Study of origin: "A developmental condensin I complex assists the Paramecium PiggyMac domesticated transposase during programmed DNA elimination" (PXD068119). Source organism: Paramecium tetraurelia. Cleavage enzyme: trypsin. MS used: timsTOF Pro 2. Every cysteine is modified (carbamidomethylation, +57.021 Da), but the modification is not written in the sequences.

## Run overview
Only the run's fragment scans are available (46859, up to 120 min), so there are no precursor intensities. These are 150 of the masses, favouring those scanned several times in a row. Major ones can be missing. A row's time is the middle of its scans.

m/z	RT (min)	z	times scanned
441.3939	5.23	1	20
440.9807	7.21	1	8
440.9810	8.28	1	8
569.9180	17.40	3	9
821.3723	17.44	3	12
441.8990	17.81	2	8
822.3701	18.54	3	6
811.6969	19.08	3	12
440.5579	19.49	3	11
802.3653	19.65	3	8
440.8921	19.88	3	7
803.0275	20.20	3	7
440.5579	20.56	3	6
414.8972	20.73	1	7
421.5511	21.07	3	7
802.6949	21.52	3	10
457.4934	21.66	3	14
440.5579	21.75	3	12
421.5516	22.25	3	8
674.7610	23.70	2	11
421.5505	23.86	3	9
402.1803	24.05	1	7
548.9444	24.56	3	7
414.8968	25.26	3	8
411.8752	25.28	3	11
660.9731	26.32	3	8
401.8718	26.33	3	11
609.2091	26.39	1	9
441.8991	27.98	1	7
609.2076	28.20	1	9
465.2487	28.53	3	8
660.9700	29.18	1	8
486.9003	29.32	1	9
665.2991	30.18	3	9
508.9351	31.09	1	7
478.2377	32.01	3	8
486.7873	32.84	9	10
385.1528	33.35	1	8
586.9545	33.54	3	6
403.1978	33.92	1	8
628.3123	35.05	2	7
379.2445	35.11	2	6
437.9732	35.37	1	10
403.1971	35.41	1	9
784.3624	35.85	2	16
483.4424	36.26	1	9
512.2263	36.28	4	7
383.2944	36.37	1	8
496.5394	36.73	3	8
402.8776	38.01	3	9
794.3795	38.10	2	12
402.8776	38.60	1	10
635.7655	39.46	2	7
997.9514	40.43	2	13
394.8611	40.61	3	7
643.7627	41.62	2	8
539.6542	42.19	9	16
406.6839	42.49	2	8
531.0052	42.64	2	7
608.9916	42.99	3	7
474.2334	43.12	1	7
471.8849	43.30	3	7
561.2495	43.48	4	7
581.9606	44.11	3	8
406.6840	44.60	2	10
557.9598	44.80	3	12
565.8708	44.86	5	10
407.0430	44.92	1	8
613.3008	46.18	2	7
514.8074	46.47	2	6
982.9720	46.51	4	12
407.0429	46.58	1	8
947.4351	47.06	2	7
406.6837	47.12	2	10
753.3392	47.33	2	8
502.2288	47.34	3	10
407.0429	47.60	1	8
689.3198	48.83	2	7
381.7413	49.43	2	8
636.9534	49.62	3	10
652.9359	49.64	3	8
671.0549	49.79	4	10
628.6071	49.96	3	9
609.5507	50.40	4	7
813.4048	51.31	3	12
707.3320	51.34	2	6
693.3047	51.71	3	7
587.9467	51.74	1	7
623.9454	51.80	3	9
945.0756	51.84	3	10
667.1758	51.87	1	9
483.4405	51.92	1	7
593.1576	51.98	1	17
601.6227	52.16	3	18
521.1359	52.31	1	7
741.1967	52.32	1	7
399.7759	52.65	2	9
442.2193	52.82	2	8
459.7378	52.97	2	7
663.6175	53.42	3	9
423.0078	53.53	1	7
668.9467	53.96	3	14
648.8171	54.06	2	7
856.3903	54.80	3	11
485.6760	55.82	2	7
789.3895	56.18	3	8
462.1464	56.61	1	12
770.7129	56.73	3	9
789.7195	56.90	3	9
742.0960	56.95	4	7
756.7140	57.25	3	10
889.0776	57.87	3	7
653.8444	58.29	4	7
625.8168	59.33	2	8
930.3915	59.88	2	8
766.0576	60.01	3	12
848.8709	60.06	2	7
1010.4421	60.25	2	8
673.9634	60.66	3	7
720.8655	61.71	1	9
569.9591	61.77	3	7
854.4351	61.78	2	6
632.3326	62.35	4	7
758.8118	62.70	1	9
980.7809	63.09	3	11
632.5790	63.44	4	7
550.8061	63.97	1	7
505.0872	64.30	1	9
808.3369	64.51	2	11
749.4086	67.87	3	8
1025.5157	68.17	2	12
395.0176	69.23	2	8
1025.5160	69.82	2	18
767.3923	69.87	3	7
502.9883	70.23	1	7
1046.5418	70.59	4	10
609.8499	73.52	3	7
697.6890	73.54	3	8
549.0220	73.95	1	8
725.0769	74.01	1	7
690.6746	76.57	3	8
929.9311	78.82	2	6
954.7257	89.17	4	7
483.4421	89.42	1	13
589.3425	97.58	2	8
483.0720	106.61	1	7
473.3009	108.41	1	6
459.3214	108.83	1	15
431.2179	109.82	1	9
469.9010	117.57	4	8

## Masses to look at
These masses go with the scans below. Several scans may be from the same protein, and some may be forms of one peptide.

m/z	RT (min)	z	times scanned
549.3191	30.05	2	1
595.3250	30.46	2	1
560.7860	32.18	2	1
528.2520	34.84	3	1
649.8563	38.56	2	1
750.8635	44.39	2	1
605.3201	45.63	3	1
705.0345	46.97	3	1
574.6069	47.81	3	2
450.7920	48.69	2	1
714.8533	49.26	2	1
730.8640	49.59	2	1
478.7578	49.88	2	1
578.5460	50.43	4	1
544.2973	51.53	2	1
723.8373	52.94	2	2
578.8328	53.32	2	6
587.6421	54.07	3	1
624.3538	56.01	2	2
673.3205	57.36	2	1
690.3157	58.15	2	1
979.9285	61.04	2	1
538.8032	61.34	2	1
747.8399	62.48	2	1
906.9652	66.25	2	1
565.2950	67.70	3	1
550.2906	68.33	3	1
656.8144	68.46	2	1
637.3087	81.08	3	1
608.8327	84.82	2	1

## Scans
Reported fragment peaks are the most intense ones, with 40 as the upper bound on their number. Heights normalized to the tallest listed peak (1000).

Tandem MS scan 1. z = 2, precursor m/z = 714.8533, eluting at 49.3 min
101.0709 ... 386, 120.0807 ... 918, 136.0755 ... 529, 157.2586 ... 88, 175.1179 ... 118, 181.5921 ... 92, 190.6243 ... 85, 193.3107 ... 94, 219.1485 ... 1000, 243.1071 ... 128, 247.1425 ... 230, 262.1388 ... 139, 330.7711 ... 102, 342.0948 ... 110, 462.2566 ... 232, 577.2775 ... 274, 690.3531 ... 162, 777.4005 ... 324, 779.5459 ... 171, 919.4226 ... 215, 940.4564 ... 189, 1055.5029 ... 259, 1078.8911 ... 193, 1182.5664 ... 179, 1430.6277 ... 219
Proposed sequence: FVQNYSIDSIDK 99%
From: a variant or close relative of MmgE/PrpD N-terminal domain-containing protein (GSPATT00022808001, A0E2W9)
Fragment assignments:
219.15: a2
120.08: immonium F
136.08: immonium Y
101.07: immonium Q
777.40: y7
577.28: y5
462.26: y4
247.14: b2
940.46: y8
1182.57: y10
690.35: y6
262.14: y2
243.11: int. QN

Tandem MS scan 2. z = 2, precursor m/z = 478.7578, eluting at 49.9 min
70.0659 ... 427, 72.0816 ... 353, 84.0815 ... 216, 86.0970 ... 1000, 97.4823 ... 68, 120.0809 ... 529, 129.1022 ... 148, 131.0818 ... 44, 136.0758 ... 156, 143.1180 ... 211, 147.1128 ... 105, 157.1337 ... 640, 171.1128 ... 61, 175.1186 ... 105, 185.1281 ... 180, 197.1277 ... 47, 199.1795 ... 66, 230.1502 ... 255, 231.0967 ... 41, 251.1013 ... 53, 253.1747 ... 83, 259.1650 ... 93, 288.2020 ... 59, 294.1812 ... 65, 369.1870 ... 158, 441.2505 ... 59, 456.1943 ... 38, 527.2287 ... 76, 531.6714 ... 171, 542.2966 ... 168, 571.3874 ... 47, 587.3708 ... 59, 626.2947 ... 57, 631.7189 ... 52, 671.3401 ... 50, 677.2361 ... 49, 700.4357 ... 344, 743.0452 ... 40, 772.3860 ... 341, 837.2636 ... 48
Proposed sequence: ALTETFFK 99%
From: Probable protein phosphatase 2C 5 (GSPATT00010582001, A0CUB5) (or a close relative)
Fragment assignments:
86.10: immonium L/I
157.13: a2
120.08: immonium F
772.39: y6
84.08: immonium K-NH3
185.13: b2
542.30: y4
129.10: y1-H2O
147.11: y1
294.18: y2
441.25: y3
671.34: y5
231.10: int. TE

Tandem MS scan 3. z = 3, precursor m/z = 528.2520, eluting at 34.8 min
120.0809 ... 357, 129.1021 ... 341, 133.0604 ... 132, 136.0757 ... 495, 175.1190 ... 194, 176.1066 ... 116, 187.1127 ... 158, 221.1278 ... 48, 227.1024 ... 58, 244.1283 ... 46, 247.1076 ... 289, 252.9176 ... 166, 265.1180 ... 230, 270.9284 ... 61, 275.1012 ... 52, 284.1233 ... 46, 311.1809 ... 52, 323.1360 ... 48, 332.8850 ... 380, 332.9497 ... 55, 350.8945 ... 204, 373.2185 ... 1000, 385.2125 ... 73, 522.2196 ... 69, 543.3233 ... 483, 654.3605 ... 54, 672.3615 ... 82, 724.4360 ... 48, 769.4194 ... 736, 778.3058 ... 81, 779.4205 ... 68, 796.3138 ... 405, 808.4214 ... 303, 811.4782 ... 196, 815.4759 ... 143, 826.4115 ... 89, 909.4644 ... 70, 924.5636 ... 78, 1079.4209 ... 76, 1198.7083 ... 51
Proposed sequence: EYDDKYPEGIPTR 90%
From: MmgE/PrpD N-terminal domain-containing protein (GSPATT00022808001, A0E2W9)
Fragment assignments:
373.22: y3
769.42: y7
136.08: immonium Y
543.32: y5
796.31: b6-H2O
265.12: a2
175.12: y1
187.11: y3++
672.36: y6
1079.42: b9-H2O
385.21: y7++
522.22: int. YDDK
227.10: int. PE
654.36: y6-H2O
275.10: b2-H2O
284.12: int. PEG
244.13: int. DK

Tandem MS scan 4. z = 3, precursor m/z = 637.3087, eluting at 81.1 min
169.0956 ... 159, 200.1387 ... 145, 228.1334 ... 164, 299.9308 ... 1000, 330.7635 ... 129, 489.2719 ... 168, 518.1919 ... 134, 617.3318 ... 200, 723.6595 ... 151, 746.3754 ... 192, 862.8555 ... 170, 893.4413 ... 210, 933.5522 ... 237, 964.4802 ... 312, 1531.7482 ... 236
Proposed sequence: ECDIFIPAAFEQTVNR 90%
From: glutamate dehydrogenase [NAD(P)(+)] (GSPATT00030062001, A0BLL2)
Fragment assignments:
964.48: y8
893.44: y7
617.33: y5
746.38: y6
489.27: y4
518.19: b4

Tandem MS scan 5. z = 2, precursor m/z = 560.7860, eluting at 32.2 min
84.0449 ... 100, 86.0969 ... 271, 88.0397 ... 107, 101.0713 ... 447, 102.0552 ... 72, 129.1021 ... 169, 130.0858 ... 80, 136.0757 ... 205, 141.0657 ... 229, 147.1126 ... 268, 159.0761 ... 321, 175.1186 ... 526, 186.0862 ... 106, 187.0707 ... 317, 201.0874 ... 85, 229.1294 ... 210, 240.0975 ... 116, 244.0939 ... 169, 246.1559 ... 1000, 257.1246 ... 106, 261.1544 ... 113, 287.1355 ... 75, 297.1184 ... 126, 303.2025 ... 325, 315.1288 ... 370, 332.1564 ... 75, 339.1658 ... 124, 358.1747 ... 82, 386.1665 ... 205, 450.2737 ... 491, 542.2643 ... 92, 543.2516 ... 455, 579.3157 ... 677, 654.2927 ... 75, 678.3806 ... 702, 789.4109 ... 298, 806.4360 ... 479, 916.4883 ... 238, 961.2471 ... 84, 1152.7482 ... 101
Proposed sequence: ADQQVEFGVK 99%
From: Chromosome undetermined scaffold_1, whole genome shotgun sequence (GSPATT00000551001, Q6BGL2)
Fragment assignments:
678.38: y6
579.32: y5
450.27: y4
806.44: y7
101.07: immonium Q
315.13: b3
303.20: y3
159.08: a2
187.07: b2
789.41: y7-NH3
147.11: y1
916.49: y8-H2O
229.13: int. QQ-CO
129.10: y1-H2O
244.09: int. DQ
297.12: b3-H2O
88.04: immonium D
257.12: int. QQ
84.04: immonium E-H2O
542.26: b5
130.09: y1-NH3
287.14: a3
102.06: immonium E

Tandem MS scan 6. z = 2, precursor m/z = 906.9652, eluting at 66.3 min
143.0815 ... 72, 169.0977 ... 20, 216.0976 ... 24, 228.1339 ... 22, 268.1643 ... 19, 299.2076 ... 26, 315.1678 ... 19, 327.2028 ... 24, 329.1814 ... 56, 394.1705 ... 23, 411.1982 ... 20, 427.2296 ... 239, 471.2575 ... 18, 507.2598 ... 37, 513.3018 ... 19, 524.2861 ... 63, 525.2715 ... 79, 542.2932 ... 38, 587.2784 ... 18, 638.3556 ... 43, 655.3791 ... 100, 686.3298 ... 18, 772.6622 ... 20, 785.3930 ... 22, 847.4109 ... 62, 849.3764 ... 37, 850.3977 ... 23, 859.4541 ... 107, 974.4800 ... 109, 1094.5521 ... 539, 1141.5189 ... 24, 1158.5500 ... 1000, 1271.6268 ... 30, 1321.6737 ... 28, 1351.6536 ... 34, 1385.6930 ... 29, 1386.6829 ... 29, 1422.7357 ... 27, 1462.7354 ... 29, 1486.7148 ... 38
Proposed sequence: AAALTNIPVDM[Oxidation]LNYYK 90%
From: glutamate dehydrogenase [NAD(P)(+)] (GSPATT00030062001, A0BLL2)
Fragment assignments:
1158.55: y9
1094.55: y9-CH4SO
655.38: b7
525.27: b6-NH3
143.08: b2
524.29: b6-H2O
847.41: y6
329.18: int. LTN
638.36: b7-NH3
542.29: b6
1486.71: y12
1271.63: y10
1385.69: y11
1321.67: y11-CH4SO
1422.74: y12-CH4SO
299.21: a4
1141.52: y9-NH3
216.10: int. TN
327.20: b4
228.13: int. NI
587.28: y4

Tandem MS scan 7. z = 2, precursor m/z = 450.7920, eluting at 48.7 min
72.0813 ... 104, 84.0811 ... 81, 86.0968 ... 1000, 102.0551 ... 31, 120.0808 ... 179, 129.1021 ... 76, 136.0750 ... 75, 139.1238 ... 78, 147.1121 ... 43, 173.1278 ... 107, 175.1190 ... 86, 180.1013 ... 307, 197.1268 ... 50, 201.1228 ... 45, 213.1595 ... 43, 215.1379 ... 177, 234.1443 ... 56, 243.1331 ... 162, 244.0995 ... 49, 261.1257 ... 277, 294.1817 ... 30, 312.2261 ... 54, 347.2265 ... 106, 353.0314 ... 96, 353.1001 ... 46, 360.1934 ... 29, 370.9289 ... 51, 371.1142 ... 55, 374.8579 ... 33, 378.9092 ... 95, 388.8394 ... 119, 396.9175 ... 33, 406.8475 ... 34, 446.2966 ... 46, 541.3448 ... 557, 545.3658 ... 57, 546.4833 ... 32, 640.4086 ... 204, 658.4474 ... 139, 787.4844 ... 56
Proposed sequence: IEIVVISK 99%
From: Proteasome alpha-type subunits domain-containing protein (GSPATT00024221001, A0E876)
Fragment assignments:
86.10: immonium L/I
215.14: a2
243.13: b2
658.45: y6
347.23: y3
72.08: immonium V
84.08: immonium K-NH3
129.10: y1-H2O
545.37: y5
787.48: y7
234.14: y2
312.23: int. IVV
446.30: y4
147.11: y1
102.06: immonium E

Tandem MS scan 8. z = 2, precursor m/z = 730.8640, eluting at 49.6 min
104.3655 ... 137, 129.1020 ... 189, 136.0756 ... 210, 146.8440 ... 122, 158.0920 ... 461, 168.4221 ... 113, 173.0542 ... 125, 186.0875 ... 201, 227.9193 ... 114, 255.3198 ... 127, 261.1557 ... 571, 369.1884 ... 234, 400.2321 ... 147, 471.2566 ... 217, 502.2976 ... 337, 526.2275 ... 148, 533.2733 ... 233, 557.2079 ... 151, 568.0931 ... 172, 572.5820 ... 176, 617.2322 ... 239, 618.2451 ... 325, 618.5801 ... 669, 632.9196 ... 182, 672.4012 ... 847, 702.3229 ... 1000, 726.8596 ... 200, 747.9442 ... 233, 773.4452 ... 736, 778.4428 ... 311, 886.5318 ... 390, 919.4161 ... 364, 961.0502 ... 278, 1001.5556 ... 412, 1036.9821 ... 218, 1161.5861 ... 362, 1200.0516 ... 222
Proposed sequence: NANCDLTGILQNK 99%
From: MmgE/PrpD N-terminal domain-containing protein (GSPATT00022808001, A0E2W9)
Fragment assignments:
672.40: y6
773.45: y7
261.16: y2
158.09: a2
1001.56: y9
886.53: y8
1161.59: y10
502.30: y4
186.09: b2
129.10: y1-H2O

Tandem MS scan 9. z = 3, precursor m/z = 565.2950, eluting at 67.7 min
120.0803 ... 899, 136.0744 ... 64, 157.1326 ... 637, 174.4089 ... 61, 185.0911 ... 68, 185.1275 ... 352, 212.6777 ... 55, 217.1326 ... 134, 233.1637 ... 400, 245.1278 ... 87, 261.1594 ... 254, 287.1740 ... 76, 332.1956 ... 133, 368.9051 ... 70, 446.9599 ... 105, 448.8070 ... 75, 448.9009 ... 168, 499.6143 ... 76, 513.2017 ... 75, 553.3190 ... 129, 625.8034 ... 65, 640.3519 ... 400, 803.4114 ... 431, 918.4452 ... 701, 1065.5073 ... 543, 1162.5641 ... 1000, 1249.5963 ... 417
Proposed sequence: ALFLSPFDYSHAAVR 99%
From: MmgE/PrpD N-terminal domain-containing protein (GSPATT00022808001, A0E2W9)
Fragment assignments:
1162.56: y10
120.08: immonium F
918.45: y8
157.13: a2
1065.51: y9
803.41: y7
1249.60: y11
233.16: int. LF-CO
640.35: y6
185.13: b2
261.16: int. LF
217.13: int. PF-CO
332.20: b3
553.32: y5
245.13: int. PF
185.09: int. SP
136.07: immonium Y

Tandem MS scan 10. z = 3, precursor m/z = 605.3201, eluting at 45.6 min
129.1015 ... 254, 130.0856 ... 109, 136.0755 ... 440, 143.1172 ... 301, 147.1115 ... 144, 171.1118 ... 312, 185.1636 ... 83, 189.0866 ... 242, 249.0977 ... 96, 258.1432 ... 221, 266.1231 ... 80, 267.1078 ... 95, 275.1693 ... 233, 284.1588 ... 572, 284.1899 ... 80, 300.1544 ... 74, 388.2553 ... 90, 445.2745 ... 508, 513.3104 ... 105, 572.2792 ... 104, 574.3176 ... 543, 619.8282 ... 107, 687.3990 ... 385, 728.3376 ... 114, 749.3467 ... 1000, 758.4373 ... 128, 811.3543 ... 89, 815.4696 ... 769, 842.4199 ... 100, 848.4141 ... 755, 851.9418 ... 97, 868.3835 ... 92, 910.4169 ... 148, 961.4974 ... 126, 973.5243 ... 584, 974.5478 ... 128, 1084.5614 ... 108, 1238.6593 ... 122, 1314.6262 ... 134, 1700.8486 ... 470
Proposed sequence: LGLYEHQSAGALEGLQK 99%
From: MmgE/PrpD N-terminal domain-containing protein (GSPATT00022808001, A0E2W9)
Fragment assignments:
973.52: y10
574.32: y5
445.27: y4
1700.85: y16
136.08: immonium Y
687.40: y6
171.11: b2
143.12: a2
129.10: y1-H2O
275.17: y2
258.14: y2-NH3
147.11: y1
758.44: y7
130.09: y1-NH3
1084.56: y11-NH3
619.83: y12++
842.42: y16-NH3++
249.10: int. EH-H2O
267.11: int. EH
388.26: y3
266.12: int. HQ
300.15: int. LEG

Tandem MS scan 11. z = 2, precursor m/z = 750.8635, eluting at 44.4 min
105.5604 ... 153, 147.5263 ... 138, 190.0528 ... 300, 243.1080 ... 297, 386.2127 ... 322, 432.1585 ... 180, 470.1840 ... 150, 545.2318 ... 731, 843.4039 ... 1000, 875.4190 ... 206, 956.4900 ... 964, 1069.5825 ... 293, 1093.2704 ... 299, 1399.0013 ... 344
Proposed sequence: [Acetyl]-M[Oxidation]NQLLGQNSAPNR 90%
From: Ubiquitin-like domain-containing protein (GSPATT00017505001, A0DJE4)
Fragment assignments:
843.40: b7
956.49: y9
545.23: b4
386.21: y3
190.05: b1
243.11: int. NQ
1069.58: y10
432.16: b3

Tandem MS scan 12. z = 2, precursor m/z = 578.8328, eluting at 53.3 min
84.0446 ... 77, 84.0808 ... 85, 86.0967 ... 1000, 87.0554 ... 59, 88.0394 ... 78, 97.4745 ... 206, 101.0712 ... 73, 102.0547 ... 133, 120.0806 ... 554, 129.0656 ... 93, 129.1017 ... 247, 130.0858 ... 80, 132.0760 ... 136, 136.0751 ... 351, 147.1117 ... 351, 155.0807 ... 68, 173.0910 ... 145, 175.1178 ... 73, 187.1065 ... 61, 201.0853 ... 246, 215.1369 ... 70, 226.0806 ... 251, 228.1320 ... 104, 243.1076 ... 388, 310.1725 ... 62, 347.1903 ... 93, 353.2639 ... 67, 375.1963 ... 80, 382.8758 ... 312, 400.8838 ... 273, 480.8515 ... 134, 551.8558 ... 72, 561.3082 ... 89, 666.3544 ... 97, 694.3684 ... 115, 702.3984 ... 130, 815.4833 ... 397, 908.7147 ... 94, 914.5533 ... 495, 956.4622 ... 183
Proposed sequence: NQVLLELAEK 99%
From: Transmembrane protein (GSPATT00034490001, A0C2J5)
Fragment assignments:
86.10: immonium L/I
914.55: y8
815.48: y7
243.11: b2
147.11: y1
226.08: b2-NH3
129.10: y1-H2O
201.09: int. AE
173.09: int. AE-CO
102.05: immonium E
702.40: y6
228.13: int. QV
347.19: y3
84.08: immonium K-NH3
130.09: y1-NH3
84.04: immonium E-H2O
101.07: immonium Q
87.06: a1

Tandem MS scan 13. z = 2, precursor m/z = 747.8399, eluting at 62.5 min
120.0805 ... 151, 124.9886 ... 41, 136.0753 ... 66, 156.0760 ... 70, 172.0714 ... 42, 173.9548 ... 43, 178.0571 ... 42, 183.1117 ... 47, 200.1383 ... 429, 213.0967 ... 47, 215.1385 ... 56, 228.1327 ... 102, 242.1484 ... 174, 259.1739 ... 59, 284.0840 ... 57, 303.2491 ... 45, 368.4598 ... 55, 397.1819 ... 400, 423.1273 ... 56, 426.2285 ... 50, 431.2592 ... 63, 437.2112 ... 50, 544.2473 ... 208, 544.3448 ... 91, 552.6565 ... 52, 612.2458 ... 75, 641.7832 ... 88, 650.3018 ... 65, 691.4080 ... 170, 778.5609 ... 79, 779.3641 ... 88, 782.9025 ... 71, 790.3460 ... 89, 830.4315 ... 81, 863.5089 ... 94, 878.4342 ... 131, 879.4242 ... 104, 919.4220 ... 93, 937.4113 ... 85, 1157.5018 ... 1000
Proposed sequence: NLDSQFVM[Oxidation]FPSGH 99%
From: MmgE/PrpD N-terminal domain-containing protein (GSPATT00022808001, A0E2W9)
Fragment assignments:
200.14: a2
397.18: y4
544.25: y5
120.08: immonium F
228.13: b2
790.35: y7
937.41: y8
156.08: y1
213.10: y2

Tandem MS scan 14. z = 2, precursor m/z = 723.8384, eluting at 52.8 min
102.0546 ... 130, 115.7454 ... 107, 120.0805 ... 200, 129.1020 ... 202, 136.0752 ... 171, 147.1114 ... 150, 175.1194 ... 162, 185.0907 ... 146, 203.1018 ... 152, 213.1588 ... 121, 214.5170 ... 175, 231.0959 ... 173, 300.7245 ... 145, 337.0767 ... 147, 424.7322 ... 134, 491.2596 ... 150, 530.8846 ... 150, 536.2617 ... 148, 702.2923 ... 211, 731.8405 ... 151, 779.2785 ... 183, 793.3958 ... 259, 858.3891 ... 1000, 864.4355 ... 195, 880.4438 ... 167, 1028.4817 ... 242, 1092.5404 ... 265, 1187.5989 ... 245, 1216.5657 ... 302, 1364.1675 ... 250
Proposed sequence: TESTGLGVFYGCR 90%
From: glutamate dehydrogenase [NAD(P)(+)] (GSPATT00030062001, A0BLL2)
Fragment assignments:
858.39: y7
1216.57: y11
1028.48: y9
702.29: y5
120.08: immonium F
231.10: b2
136.08: immonium Y
175.12: y1
203.10: a2
102.05: immonium E

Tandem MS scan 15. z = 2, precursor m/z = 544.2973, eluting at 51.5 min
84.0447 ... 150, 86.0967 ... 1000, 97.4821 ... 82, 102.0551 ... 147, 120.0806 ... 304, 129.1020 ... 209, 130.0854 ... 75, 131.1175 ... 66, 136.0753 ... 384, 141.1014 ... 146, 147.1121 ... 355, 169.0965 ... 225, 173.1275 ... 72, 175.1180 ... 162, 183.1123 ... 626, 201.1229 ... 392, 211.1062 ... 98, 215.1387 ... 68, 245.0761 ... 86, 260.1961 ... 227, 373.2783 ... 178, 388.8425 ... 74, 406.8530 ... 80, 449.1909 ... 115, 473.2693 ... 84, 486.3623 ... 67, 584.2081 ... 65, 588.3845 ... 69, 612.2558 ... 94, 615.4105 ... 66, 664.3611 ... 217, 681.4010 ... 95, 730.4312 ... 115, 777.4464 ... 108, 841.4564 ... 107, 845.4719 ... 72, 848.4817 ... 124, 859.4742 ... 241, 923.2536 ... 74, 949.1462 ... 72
Proposed sequence: EVEDELLLK 99%
From: Uncharacterized protein (GSPATT00020741001, A0DVM1)
Fragment assignments:
86.10: immonium L/I
201.12: a2
147.11: y1
859.47: y7
260.20: y2
129.10: y1-H2O
373.28: y3
84.04: immonium E-H2O
102.06: a1
730.43: y6
841.46: y7-H2O
211.11: b2-H2O
245.08: int. ED
130.09: y1-NH3
486.36: y4
615.41: y5

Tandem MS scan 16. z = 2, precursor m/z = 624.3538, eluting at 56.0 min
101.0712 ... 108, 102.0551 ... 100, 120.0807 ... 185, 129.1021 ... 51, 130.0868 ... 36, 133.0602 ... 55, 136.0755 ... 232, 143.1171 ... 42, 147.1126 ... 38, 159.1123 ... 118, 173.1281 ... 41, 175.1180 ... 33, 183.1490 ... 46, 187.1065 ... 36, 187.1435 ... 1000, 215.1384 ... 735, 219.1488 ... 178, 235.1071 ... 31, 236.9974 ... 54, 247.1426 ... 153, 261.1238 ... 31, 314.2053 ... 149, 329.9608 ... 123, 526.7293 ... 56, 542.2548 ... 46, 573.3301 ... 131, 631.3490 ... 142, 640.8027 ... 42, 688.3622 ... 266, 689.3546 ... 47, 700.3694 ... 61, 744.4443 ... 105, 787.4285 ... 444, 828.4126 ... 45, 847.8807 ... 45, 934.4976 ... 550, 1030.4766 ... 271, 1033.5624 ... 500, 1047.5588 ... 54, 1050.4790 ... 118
Proposed sequence: TIVFVDANQLK 99%
From: Chromosome undetermined scaffold_126, whole genome shotgun sequence (GSPATT00021462001, A0BT15)
Fragment assignments:
187.14: a2
215.14: b2
934.50: y8
1033.56: y9
787.43: y7
688.36: y6
120.08: immonium F
219.15: int. VF-CO
247.14: int. VF
314.21: b3
573.33: y5
101.07: immonium Q
129.10: y1-H2O
147.11: y1
130.09: y1-NH3

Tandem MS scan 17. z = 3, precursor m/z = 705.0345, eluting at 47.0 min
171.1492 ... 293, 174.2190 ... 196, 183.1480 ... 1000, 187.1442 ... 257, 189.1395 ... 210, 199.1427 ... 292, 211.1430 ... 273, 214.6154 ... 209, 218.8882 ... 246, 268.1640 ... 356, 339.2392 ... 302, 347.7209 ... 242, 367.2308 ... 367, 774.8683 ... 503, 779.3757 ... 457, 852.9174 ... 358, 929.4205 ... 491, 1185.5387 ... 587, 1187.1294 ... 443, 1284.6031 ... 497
Proposed sequence: VVPLGVYTVQQCHTNIER 90%
From: a variant or close relative of Uncharacterized protein (GSPATT00020741001, A0DVM1)
Fragment assignments:
1185.54: y9
774.87: y12++
1284.60: y10
929.42: y7
367.23: int. VPLG
268.16: int. PLG
171.15: a2
199.14: b2

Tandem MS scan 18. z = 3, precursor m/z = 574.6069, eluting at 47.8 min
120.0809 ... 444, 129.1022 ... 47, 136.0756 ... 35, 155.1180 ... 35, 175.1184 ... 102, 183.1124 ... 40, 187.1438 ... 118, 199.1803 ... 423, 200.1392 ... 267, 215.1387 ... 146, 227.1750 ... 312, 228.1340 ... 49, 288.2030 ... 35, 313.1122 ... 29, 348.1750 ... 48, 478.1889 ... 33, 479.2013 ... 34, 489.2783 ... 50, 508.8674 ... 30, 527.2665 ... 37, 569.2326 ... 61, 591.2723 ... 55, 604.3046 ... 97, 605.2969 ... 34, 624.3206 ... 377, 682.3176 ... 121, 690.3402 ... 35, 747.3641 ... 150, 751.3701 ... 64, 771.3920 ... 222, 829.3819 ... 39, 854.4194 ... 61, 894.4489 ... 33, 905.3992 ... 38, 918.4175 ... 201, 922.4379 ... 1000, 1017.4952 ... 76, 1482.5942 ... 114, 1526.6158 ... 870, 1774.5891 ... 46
Compared with scan 13, this peptide measures about 227.13 Da heavier. Recurring here: scan 13's b2. Shifted by that mass: that scan's y4 to 624.32 (y6 here), y5 to 771.39 (y7 here), y7 to 1017.50 (y9 here).
Proposed sequence: NLDSQFVM[Oxidation]FPSGHAR 99%
From: MmgE/PrpD N-terminal domain-containing protein (GSPATT00022808001, A0E2W9)
Fragment assignments:
120.08: immonium F
624.32: y6
200.14: a2
771.39: y7
918.42: y8
175.12: y1
1017.50: y9
228.13: b2
527.27: y5
690.34: y12++
478.19: int. DSQF
Likely co-fragmented peptide: LIGNFDSNLR [z=2] - b2 227.18, y2 288.20, y4 489.28, y5 604.30, b7 747.36, y6 751.37, y8 922.44

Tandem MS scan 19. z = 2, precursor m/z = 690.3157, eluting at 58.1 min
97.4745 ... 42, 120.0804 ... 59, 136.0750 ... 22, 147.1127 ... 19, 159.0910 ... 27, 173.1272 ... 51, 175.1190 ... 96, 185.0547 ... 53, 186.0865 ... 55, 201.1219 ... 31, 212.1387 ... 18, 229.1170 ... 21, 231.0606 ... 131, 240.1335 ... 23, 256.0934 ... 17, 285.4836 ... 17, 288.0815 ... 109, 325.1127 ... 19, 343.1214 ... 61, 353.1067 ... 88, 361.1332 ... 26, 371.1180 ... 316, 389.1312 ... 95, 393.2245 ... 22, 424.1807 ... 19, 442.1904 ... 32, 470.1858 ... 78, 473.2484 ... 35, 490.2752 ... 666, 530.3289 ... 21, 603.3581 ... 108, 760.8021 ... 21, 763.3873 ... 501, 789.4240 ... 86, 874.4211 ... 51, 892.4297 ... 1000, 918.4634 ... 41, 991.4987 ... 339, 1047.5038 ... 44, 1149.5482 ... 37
Proposed sequence: DDGTVECIPAFR 99%
From: glutamate dehydrogenase [NAD(P)(+)] (GSPATT00030062001, A0BLL2)
Fragment assignments:
892.43: y7
490.28: y4
763.39: y6
991.50: y8
371.12: b4-H2O
231.06: b2
288.08: b3
603.36: y5
175.12: y1
389.13: b4
470.19: b5-H2O
120.08: immonium F
173.13: int. TV-CO
874.42: y7-H2O
473.25: y4-NH3
201.12: int. TV
361.13: a4
393.22: y3
229.12: int. VE
Likely co-fragmented peptide: ANFEECVELIR [z=2] - b2 186.09, y4 530.33, y6 789.42, y7 918.46, y8 1047.50

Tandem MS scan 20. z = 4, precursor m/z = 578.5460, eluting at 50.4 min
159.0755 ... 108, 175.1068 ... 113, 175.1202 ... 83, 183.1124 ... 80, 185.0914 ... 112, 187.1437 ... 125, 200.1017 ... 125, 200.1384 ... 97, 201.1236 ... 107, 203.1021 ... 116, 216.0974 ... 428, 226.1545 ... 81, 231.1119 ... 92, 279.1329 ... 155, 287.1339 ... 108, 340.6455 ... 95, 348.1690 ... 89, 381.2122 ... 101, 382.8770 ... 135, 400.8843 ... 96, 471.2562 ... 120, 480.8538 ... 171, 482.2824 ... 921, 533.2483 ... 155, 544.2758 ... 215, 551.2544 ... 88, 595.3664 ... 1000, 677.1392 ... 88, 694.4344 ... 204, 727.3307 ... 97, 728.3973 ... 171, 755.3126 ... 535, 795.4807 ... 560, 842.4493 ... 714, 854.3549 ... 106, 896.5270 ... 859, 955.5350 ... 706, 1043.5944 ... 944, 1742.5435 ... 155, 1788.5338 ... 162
Proposed sequence: EVHANM[Oxidation]GVTNAQFTTVIGHLR 90%
From: Group 1 truncated hemoglobin (GSPATT00019583001, Q3SEB2)
Fragment assignments:
595.37: y5
1043.59: y9
482.28: y4
896.53: y8
795.48: y7
755.31: b7
216.10: int. TN
694.43: y6
533.25: b5-H2O
200.10: int. AQ
203.10: int. TT
175.11: int. TT-CO
185.09: int. TT-H2O
287.13: int. TNA
201.12: a2
340.65: b6-H2O++
348.17: b3-H2O
551.25: b5
175.12: y1

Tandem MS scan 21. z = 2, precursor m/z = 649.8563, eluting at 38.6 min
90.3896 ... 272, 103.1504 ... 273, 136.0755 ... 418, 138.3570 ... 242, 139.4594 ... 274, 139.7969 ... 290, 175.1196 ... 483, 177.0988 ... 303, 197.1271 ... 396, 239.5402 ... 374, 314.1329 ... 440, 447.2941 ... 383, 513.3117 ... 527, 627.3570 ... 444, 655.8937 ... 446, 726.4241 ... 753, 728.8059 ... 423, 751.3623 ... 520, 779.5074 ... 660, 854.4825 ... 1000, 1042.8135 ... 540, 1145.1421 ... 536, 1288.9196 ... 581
Proposed sequence: TETIQVNPQIR 99%
From: Pyrophosphate--fructose 6-phosphate 1-phosphotransferase (GSPATT00026938001, A0EH23)
Fragment assignments:
854.48: y7
726.42: y6
513.31: y4
175.12: y1
627.36: y5
314.13: b3-H2O

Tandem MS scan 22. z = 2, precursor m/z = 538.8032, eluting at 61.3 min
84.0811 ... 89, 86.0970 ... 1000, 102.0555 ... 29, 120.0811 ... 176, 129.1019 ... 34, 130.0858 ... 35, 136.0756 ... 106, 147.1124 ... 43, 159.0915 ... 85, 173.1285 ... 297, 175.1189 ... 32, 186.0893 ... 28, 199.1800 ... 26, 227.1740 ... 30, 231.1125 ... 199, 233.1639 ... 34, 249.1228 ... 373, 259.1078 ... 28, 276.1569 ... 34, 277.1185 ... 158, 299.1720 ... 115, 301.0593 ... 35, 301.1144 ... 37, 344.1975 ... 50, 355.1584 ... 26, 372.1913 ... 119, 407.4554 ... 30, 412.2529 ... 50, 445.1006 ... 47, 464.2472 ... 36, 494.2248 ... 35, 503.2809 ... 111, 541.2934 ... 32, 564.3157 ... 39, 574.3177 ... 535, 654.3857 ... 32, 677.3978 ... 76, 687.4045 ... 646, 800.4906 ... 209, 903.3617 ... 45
Proposed sequence: EFILANLEK 99%
From: Chromosome undetermined scaffold_1, whole genome shotgun sequence (GSPATT00000551001, Q6BGL2)
Fragment assignments:
86.10: immonium L/I
687.40: y6
574.32: b5
249.12: a2
800.49: y7
120.08: immonium F
277.12: b2
372.19: b3-H2O
299.17: int. LAN
503.28: b4
84.08: immonium K-NH3
412.25: int. ILAN
147.11: y1
130.09: y1-NH3
276.16: y2
129.10: y1-H2O
227.17: int. IL
102.06: a1
186.09: int. AN
259.11: b2-H2O
199.18: int. IL-CO

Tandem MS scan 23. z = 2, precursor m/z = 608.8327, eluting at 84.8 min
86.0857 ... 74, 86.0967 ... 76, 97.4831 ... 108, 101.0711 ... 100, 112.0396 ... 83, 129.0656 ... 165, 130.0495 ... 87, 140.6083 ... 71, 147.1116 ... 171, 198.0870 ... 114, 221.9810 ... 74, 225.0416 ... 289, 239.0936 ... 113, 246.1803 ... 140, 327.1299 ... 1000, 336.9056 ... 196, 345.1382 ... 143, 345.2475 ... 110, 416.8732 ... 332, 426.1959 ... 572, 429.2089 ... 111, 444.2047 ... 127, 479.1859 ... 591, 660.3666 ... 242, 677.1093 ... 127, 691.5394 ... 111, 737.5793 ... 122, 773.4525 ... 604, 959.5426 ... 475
Proposed sequence: [Acetyl]-SQSVLWEVVK 99%
From: Ribosomal eL28/Mak16 domain-containing protein (GSPATT00037378001, A0CCS6)
Fragment assignments:
327.13: b3-H2O
773.45: y6
426.20: b4-H2O
959.54: y8
660.37: y5
147.11: y1
345.14: b3
246.18: y2
444.20: b4
429.21: int. LWE
345.25: y3
101.07: immonium Q
130.05: b1
86.10: immonium L/I

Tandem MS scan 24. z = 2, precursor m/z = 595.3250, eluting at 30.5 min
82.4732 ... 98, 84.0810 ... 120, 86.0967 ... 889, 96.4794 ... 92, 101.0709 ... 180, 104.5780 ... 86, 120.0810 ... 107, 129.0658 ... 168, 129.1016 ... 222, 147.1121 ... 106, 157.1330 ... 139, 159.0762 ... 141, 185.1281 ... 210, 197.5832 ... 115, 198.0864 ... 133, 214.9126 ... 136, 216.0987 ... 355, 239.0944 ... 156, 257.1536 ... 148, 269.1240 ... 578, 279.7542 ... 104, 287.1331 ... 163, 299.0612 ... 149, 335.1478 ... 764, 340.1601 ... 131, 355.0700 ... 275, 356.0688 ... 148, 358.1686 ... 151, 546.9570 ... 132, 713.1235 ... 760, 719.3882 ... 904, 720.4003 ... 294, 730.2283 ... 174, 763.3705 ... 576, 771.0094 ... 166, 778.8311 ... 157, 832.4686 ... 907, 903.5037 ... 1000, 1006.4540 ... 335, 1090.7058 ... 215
Proposed sequence: GASAAISTEAAIK 99%
From: MmgE/PrpD N-terminal domain-containing protein (GSPATT00022808001, A0E2W9)
Fragment assignments:
903.50: y9
832.47: y8
719.39: y7
86.10: immonium L/I
269.12: b4-H2O
216.10: b3
129.10: y1-H2O
185.13: int. AI
101.07: a2
129.07: b2
287.13: b4
358.17: b5
159.08: int. AS
157.13: int. AI-CO
198.09: b3-H2O
340.16: b5-H2O
84.08: immonium K-NH3
147.11: y1

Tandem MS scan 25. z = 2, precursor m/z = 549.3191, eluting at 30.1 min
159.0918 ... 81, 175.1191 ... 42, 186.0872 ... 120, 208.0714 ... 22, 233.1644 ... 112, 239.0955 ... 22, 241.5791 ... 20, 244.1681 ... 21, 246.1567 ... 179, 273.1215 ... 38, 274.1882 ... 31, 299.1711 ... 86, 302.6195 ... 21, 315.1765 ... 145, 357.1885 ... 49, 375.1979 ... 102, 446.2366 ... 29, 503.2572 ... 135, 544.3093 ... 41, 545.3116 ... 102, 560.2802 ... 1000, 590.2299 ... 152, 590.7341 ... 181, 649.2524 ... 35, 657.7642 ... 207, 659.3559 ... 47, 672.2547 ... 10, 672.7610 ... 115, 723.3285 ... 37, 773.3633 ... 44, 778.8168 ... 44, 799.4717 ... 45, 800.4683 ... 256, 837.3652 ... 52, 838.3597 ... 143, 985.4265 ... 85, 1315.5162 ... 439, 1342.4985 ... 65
Proposed sequence: NAIGVVPTQAK 90%
From: Ribosomal eL28/Mak16 domain-containing protein (GSPATT00037378001, A0CCS6)
Fragment assignments:
186.09: b2
299.17: b3
799.47: y8
544.31: y5

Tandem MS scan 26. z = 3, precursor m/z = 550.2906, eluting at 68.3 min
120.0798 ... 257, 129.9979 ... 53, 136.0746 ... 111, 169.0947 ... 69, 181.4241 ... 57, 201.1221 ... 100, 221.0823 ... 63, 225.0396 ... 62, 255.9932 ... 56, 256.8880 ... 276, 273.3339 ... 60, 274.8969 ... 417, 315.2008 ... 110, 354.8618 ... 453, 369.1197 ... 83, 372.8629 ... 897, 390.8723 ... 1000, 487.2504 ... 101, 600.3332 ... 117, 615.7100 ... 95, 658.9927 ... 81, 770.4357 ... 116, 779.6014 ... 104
Proposed sequence: VTAYEPAFGIIGDPAK 90%
From: MmgE/PrpD N-terminal domain-containing protein (GSPATT00022808001, A0E2W9)
Fragment assignments:
120.08: immonium F
600.33: y6
770.44: y8
136.07: immonium Y
315.20: y3
487.25: y5
201.12: b2

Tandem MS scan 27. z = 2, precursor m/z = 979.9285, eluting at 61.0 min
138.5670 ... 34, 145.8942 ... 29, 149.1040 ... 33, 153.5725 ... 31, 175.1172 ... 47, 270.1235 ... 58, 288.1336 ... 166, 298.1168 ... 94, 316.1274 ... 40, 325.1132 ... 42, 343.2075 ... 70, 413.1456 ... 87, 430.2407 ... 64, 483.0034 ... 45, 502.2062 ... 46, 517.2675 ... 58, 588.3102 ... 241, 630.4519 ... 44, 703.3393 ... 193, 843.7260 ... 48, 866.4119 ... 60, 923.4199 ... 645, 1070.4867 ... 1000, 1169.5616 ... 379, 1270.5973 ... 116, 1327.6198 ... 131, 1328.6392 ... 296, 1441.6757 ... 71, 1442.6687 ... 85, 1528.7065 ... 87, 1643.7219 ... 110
Proposed sequence: EWDSNGTVFGYDASSPAR 99%
From: MmgE/PrpD N-terminal domain-containing protein (GSPATT00022808001, A0E2W9)
Fragment assignments:
1070.49: y10
923.42: y9
1169.56: y11
588.31: y6
703.34: y7
288.13: a2
1327.62: y13
1270.60: y12
1643.72: y16
298.12: b2-H2O
1528.71: y15
413.15: b3-H2O
1442.67: y14 isotope
1441.68: y14
343.21: y3
430.24: y4
866.41: y8
517.27: y5
175.12: y1
316.13: b2

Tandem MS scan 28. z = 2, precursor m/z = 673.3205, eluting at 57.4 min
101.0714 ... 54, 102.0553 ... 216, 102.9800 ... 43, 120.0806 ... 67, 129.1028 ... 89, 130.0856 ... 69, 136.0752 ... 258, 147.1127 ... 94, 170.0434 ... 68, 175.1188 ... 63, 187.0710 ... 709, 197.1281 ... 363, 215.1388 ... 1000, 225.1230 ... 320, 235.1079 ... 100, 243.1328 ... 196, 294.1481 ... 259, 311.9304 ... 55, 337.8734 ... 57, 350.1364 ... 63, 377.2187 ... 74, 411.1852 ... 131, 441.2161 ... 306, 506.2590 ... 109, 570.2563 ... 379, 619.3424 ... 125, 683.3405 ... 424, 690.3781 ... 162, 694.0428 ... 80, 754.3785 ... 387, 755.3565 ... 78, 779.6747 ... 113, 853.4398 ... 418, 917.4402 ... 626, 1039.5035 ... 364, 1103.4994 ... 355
Proposed sequence: ELGEYAIEFM[Oxidation]K 99%
From: MmgE/PrpD N-terminal domain-containing protein (GSPATT00022808001, A0E2W9)
Fragment assignments:
215.14: a2
187.07: int. GE
917.44: y7
683.34: y5
853.44: y7-CH4SO
754.38: y6
570.26: y4
1039.50: y9-CH4SO
1103.50: y9
225.12: b2-H2O
441.22: y3
294.15: y2
136.08: immonium Y
102.06: a1
243.13: b2
690.38: y6-CH4SO
411.19: b4-H2O
619.34: y5-CH4SO
506.26: y4-CH4SO
235.11: int. YA
147.11: y1
129.10: y1-H2O
377.22: y3-CH4SO
130.09: y1-NH3
120.08: immonium F
350.14: int. GEY

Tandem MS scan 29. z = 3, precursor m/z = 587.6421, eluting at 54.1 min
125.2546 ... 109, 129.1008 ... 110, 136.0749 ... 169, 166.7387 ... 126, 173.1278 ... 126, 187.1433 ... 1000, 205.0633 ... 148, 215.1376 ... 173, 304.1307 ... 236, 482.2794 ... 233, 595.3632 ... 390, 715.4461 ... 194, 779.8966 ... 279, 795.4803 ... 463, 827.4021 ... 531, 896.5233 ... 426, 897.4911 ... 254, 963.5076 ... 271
Compared with scan 20, this peptide measures about 550.25 Da lighter. Recurring here: that scan's y4, y5, y7 and y8. Shifted by that mass: scan 20's b7 to 205.06 (b2 here).
Proposed sequence: M[Oxidation]GVTNAQFTTVIGHLR 90%
From: Group 1 truncated hemoglobin (GSPATT00019583001, Q3SEB2)
Fragment assignments:
795.48: y7
896.52: y8
595.36: y5
304.13: b3
482.28: y4
205.06: b2

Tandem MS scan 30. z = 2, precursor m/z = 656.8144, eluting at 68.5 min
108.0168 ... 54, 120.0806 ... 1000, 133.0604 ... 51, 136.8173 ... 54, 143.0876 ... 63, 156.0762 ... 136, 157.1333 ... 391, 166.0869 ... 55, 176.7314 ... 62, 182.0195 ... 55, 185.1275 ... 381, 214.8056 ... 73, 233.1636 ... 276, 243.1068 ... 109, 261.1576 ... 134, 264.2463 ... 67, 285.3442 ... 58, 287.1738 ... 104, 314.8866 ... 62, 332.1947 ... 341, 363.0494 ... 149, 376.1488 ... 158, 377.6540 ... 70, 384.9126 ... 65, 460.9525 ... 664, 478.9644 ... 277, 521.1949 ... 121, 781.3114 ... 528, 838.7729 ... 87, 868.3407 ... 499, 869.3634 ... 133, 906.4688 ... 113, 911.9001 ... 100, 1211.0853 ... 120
Proposed sequence: ALFLSPYDYSH 99%
From: a variant or close relative of MmgE/PrpD N-terminal domain-containing protein (GSPATT00022808001, A0E2W9)
Fragment assignments:
120.08: immonium F
781.31: y6
868.34: y7
157.13: a2
185.13: b2
332.19: b3
233.16: int. LF-CO
376.15: int. PYD
156.08: y1
261.16: int. LF
521.19: y4
243.11: y2

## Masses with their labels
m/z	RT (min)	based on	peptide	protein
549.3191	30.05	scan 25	NAIGVVPTQAK	Ribosomal eL28/Mak16 domain-containing protein (A0CCS6)
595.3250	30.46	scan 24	GASAAISTEAAIK	MmgE/PrpD N-terminal domain-containing protein (A0E2W9)
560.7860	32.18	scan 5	ADQQVEFGVK	Chromosome undetermined scaffold_1, whole genome shotgun sequence (Q6BGL2)
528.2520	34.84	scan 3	EYDDKYPEGIPTR	MmgE/PrpD N-terminal domain-containing protein (A0E2W9)
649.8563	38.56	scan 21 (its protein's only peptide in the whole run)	TETIQVNPQIR	Pyrophosphate--fructose 6-phosphate 1-phosphotransferase (A0EH23) (rests on one peptide)
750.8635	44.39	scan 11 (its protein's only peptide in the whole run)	[Acetyl]-M[Oxidation]NQLLGQNSAPNR	Ubiquitin-like domain-containing protein (A0DJE4) (rests on one peptide)
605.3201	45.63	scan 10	LGLYEHQSAGALEGLQK	MmgE/PrpD N-terminal domain-containing protein (A0E2W9)
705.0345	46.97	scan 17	VVPLGVYTVQQCHTNIER	a variant or close relative of Uncharacterized protein (A0DVM1)
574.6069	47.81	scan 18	NLDSQFVM[Oxidation]FPSGHAR	MmgE/PrpD N-terminal domain-containing protein (A0E2W9)
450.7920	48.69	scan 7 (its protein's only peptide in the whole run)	IEIVVISK	Proteasome alpha-type subunits domain-containing protein (A0E876) (rests on one peptide)
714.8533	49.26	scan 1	FVQNYSIDSIDK	a variant or close relative of MmgE/PrpD N-terminal domain-containing protein (A0E2W9)
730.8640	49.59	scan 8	NANCDLTGILQNK	MmgE/PrpD N-terminal domain-containing protein (A0E2W9)
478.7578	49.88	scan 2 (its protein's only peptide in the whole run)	ALTETFFK	GSPATT00010582001 (or a close relative) (rests on one peptide)
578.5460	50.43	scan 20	EVHANM[Oxidation]GVTNAQFTTVIGHLR	Group 1 truncated hemoglobin (Q3SEB2)
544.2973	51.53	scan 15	EVEDELLLK	Uncharacterized protein (A0DVM1)
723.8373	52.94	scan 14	TESTGLGVFYGCR	glutamate dehydrogenase [NAD(P)(+)] (A0BLL2)
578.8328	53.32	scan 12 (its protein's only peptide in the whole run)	NQVLLELAEK	Transmembrane protein (A0C2J5) (rests on one peptide)
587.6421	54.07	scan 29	M[Oxidation]GVTNAQFTTVIGHLR	Group 1 truncated hemoglobin (Q3SEB2)
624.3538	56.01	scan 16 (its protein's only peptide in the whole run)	TIVFVDANQLK	Chromosome undetermined scaffold_126, whole genome shotgun sequence (A0BT15) (rests on one peptide)
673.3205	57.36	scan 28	ELGEYAIEFM[Oxidation]K	MmgE/PrpD N-terminal domain-containing protein (A0E2W9)
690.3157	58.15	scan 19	DDGTVECIPAFR	glutamate dehydrogenase [NAD(P)(+)] (A0BLL2)
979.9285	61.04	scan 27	EWDSNGTVFGYDASSPAR	MmgE/PrpD N-terminal domain-containing protein (A0E2W9)
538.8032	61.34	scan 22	EFILANLEK	Chromosome undetermined scaffold_1, whole genome shotgun sequence (Q6BGL2)
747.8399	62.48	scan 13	NLDSQFVM[Oxidation]FPSGH	MmgE/PrpD N-terminal domain-containing protein (A0E2W9)
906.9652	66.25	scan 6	AAALTNIPVDM[Oxidation]LNYYK	glutamate dehydrogenase [NAD(P)(+)] (A0BLL2)
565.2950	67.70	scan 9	ALFLSPFDYSHAAVR	MmgE/PrpD N-terminal domain-containing protein (A0E2W9)
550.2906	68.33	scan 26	VTAYEPAFGIIGDPAK	MmgE/PrpD N-terminal domain-containing protein (A0E2W9)
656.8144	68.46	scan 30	ALFLSPYDYSH	a variant or close relative of MmgE/PrpD N-terminal domain-containing protein (A0E2W9)
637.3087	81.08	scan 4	ECDIFIPAAFEQTVNR	glutamate dehydrogenase [NAD(P)(+)] (A0BLL2)
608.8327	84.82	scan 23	[Acetyl]-SQSVLWEVVK	Ribosomal eL28/Mak16 domain-containing protein (A0CCS6)

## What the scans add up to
- Scans 1, 3, 8, 9, 10, 13, 18, 24, 26, 27, 28 and 30: 12 peptides of MmgE/PrpD N-terminal domain-containing protein (GSPATT00022808001, A0E2W9) or of its close relatives.
- Scans 4, 6, 14 and 19: 4 peptides of glutamate dehydrogenase [NAD(P)(+)] (GSPATT00030062001, A0BLL2). These scans cover residues 42-57, 72-83, 216-228 and 324-339 of its 566 residues.
- Scans 5 and 22: 2 peptides of Chromosome undetermined scaffold_1, whole genome shotgun sequence (GSPATT00000551001, Q6BGL2). These scans cover residues 47-55 and 69-78 of its 340 residues.
- Scans 15 and 17: 2 peptides of Uncharacterized protein (GSPATT00020741001, A0DVM1) or of its close relatives.
- Scans 20 and 29: 2 peptides of Group 1 truncated hemoglobin (GSPATT00019583001, Q3SEB2). These scans cover residues 67-87 of its 117 residues.
- Scans 23 and 25: 2 peptides of Ribosomal eL28/Mak16 domain-containing protein (GSPATT00037378001, A0CCS6). These scans cover residues 2-11 and 47-57 of its 147 residues.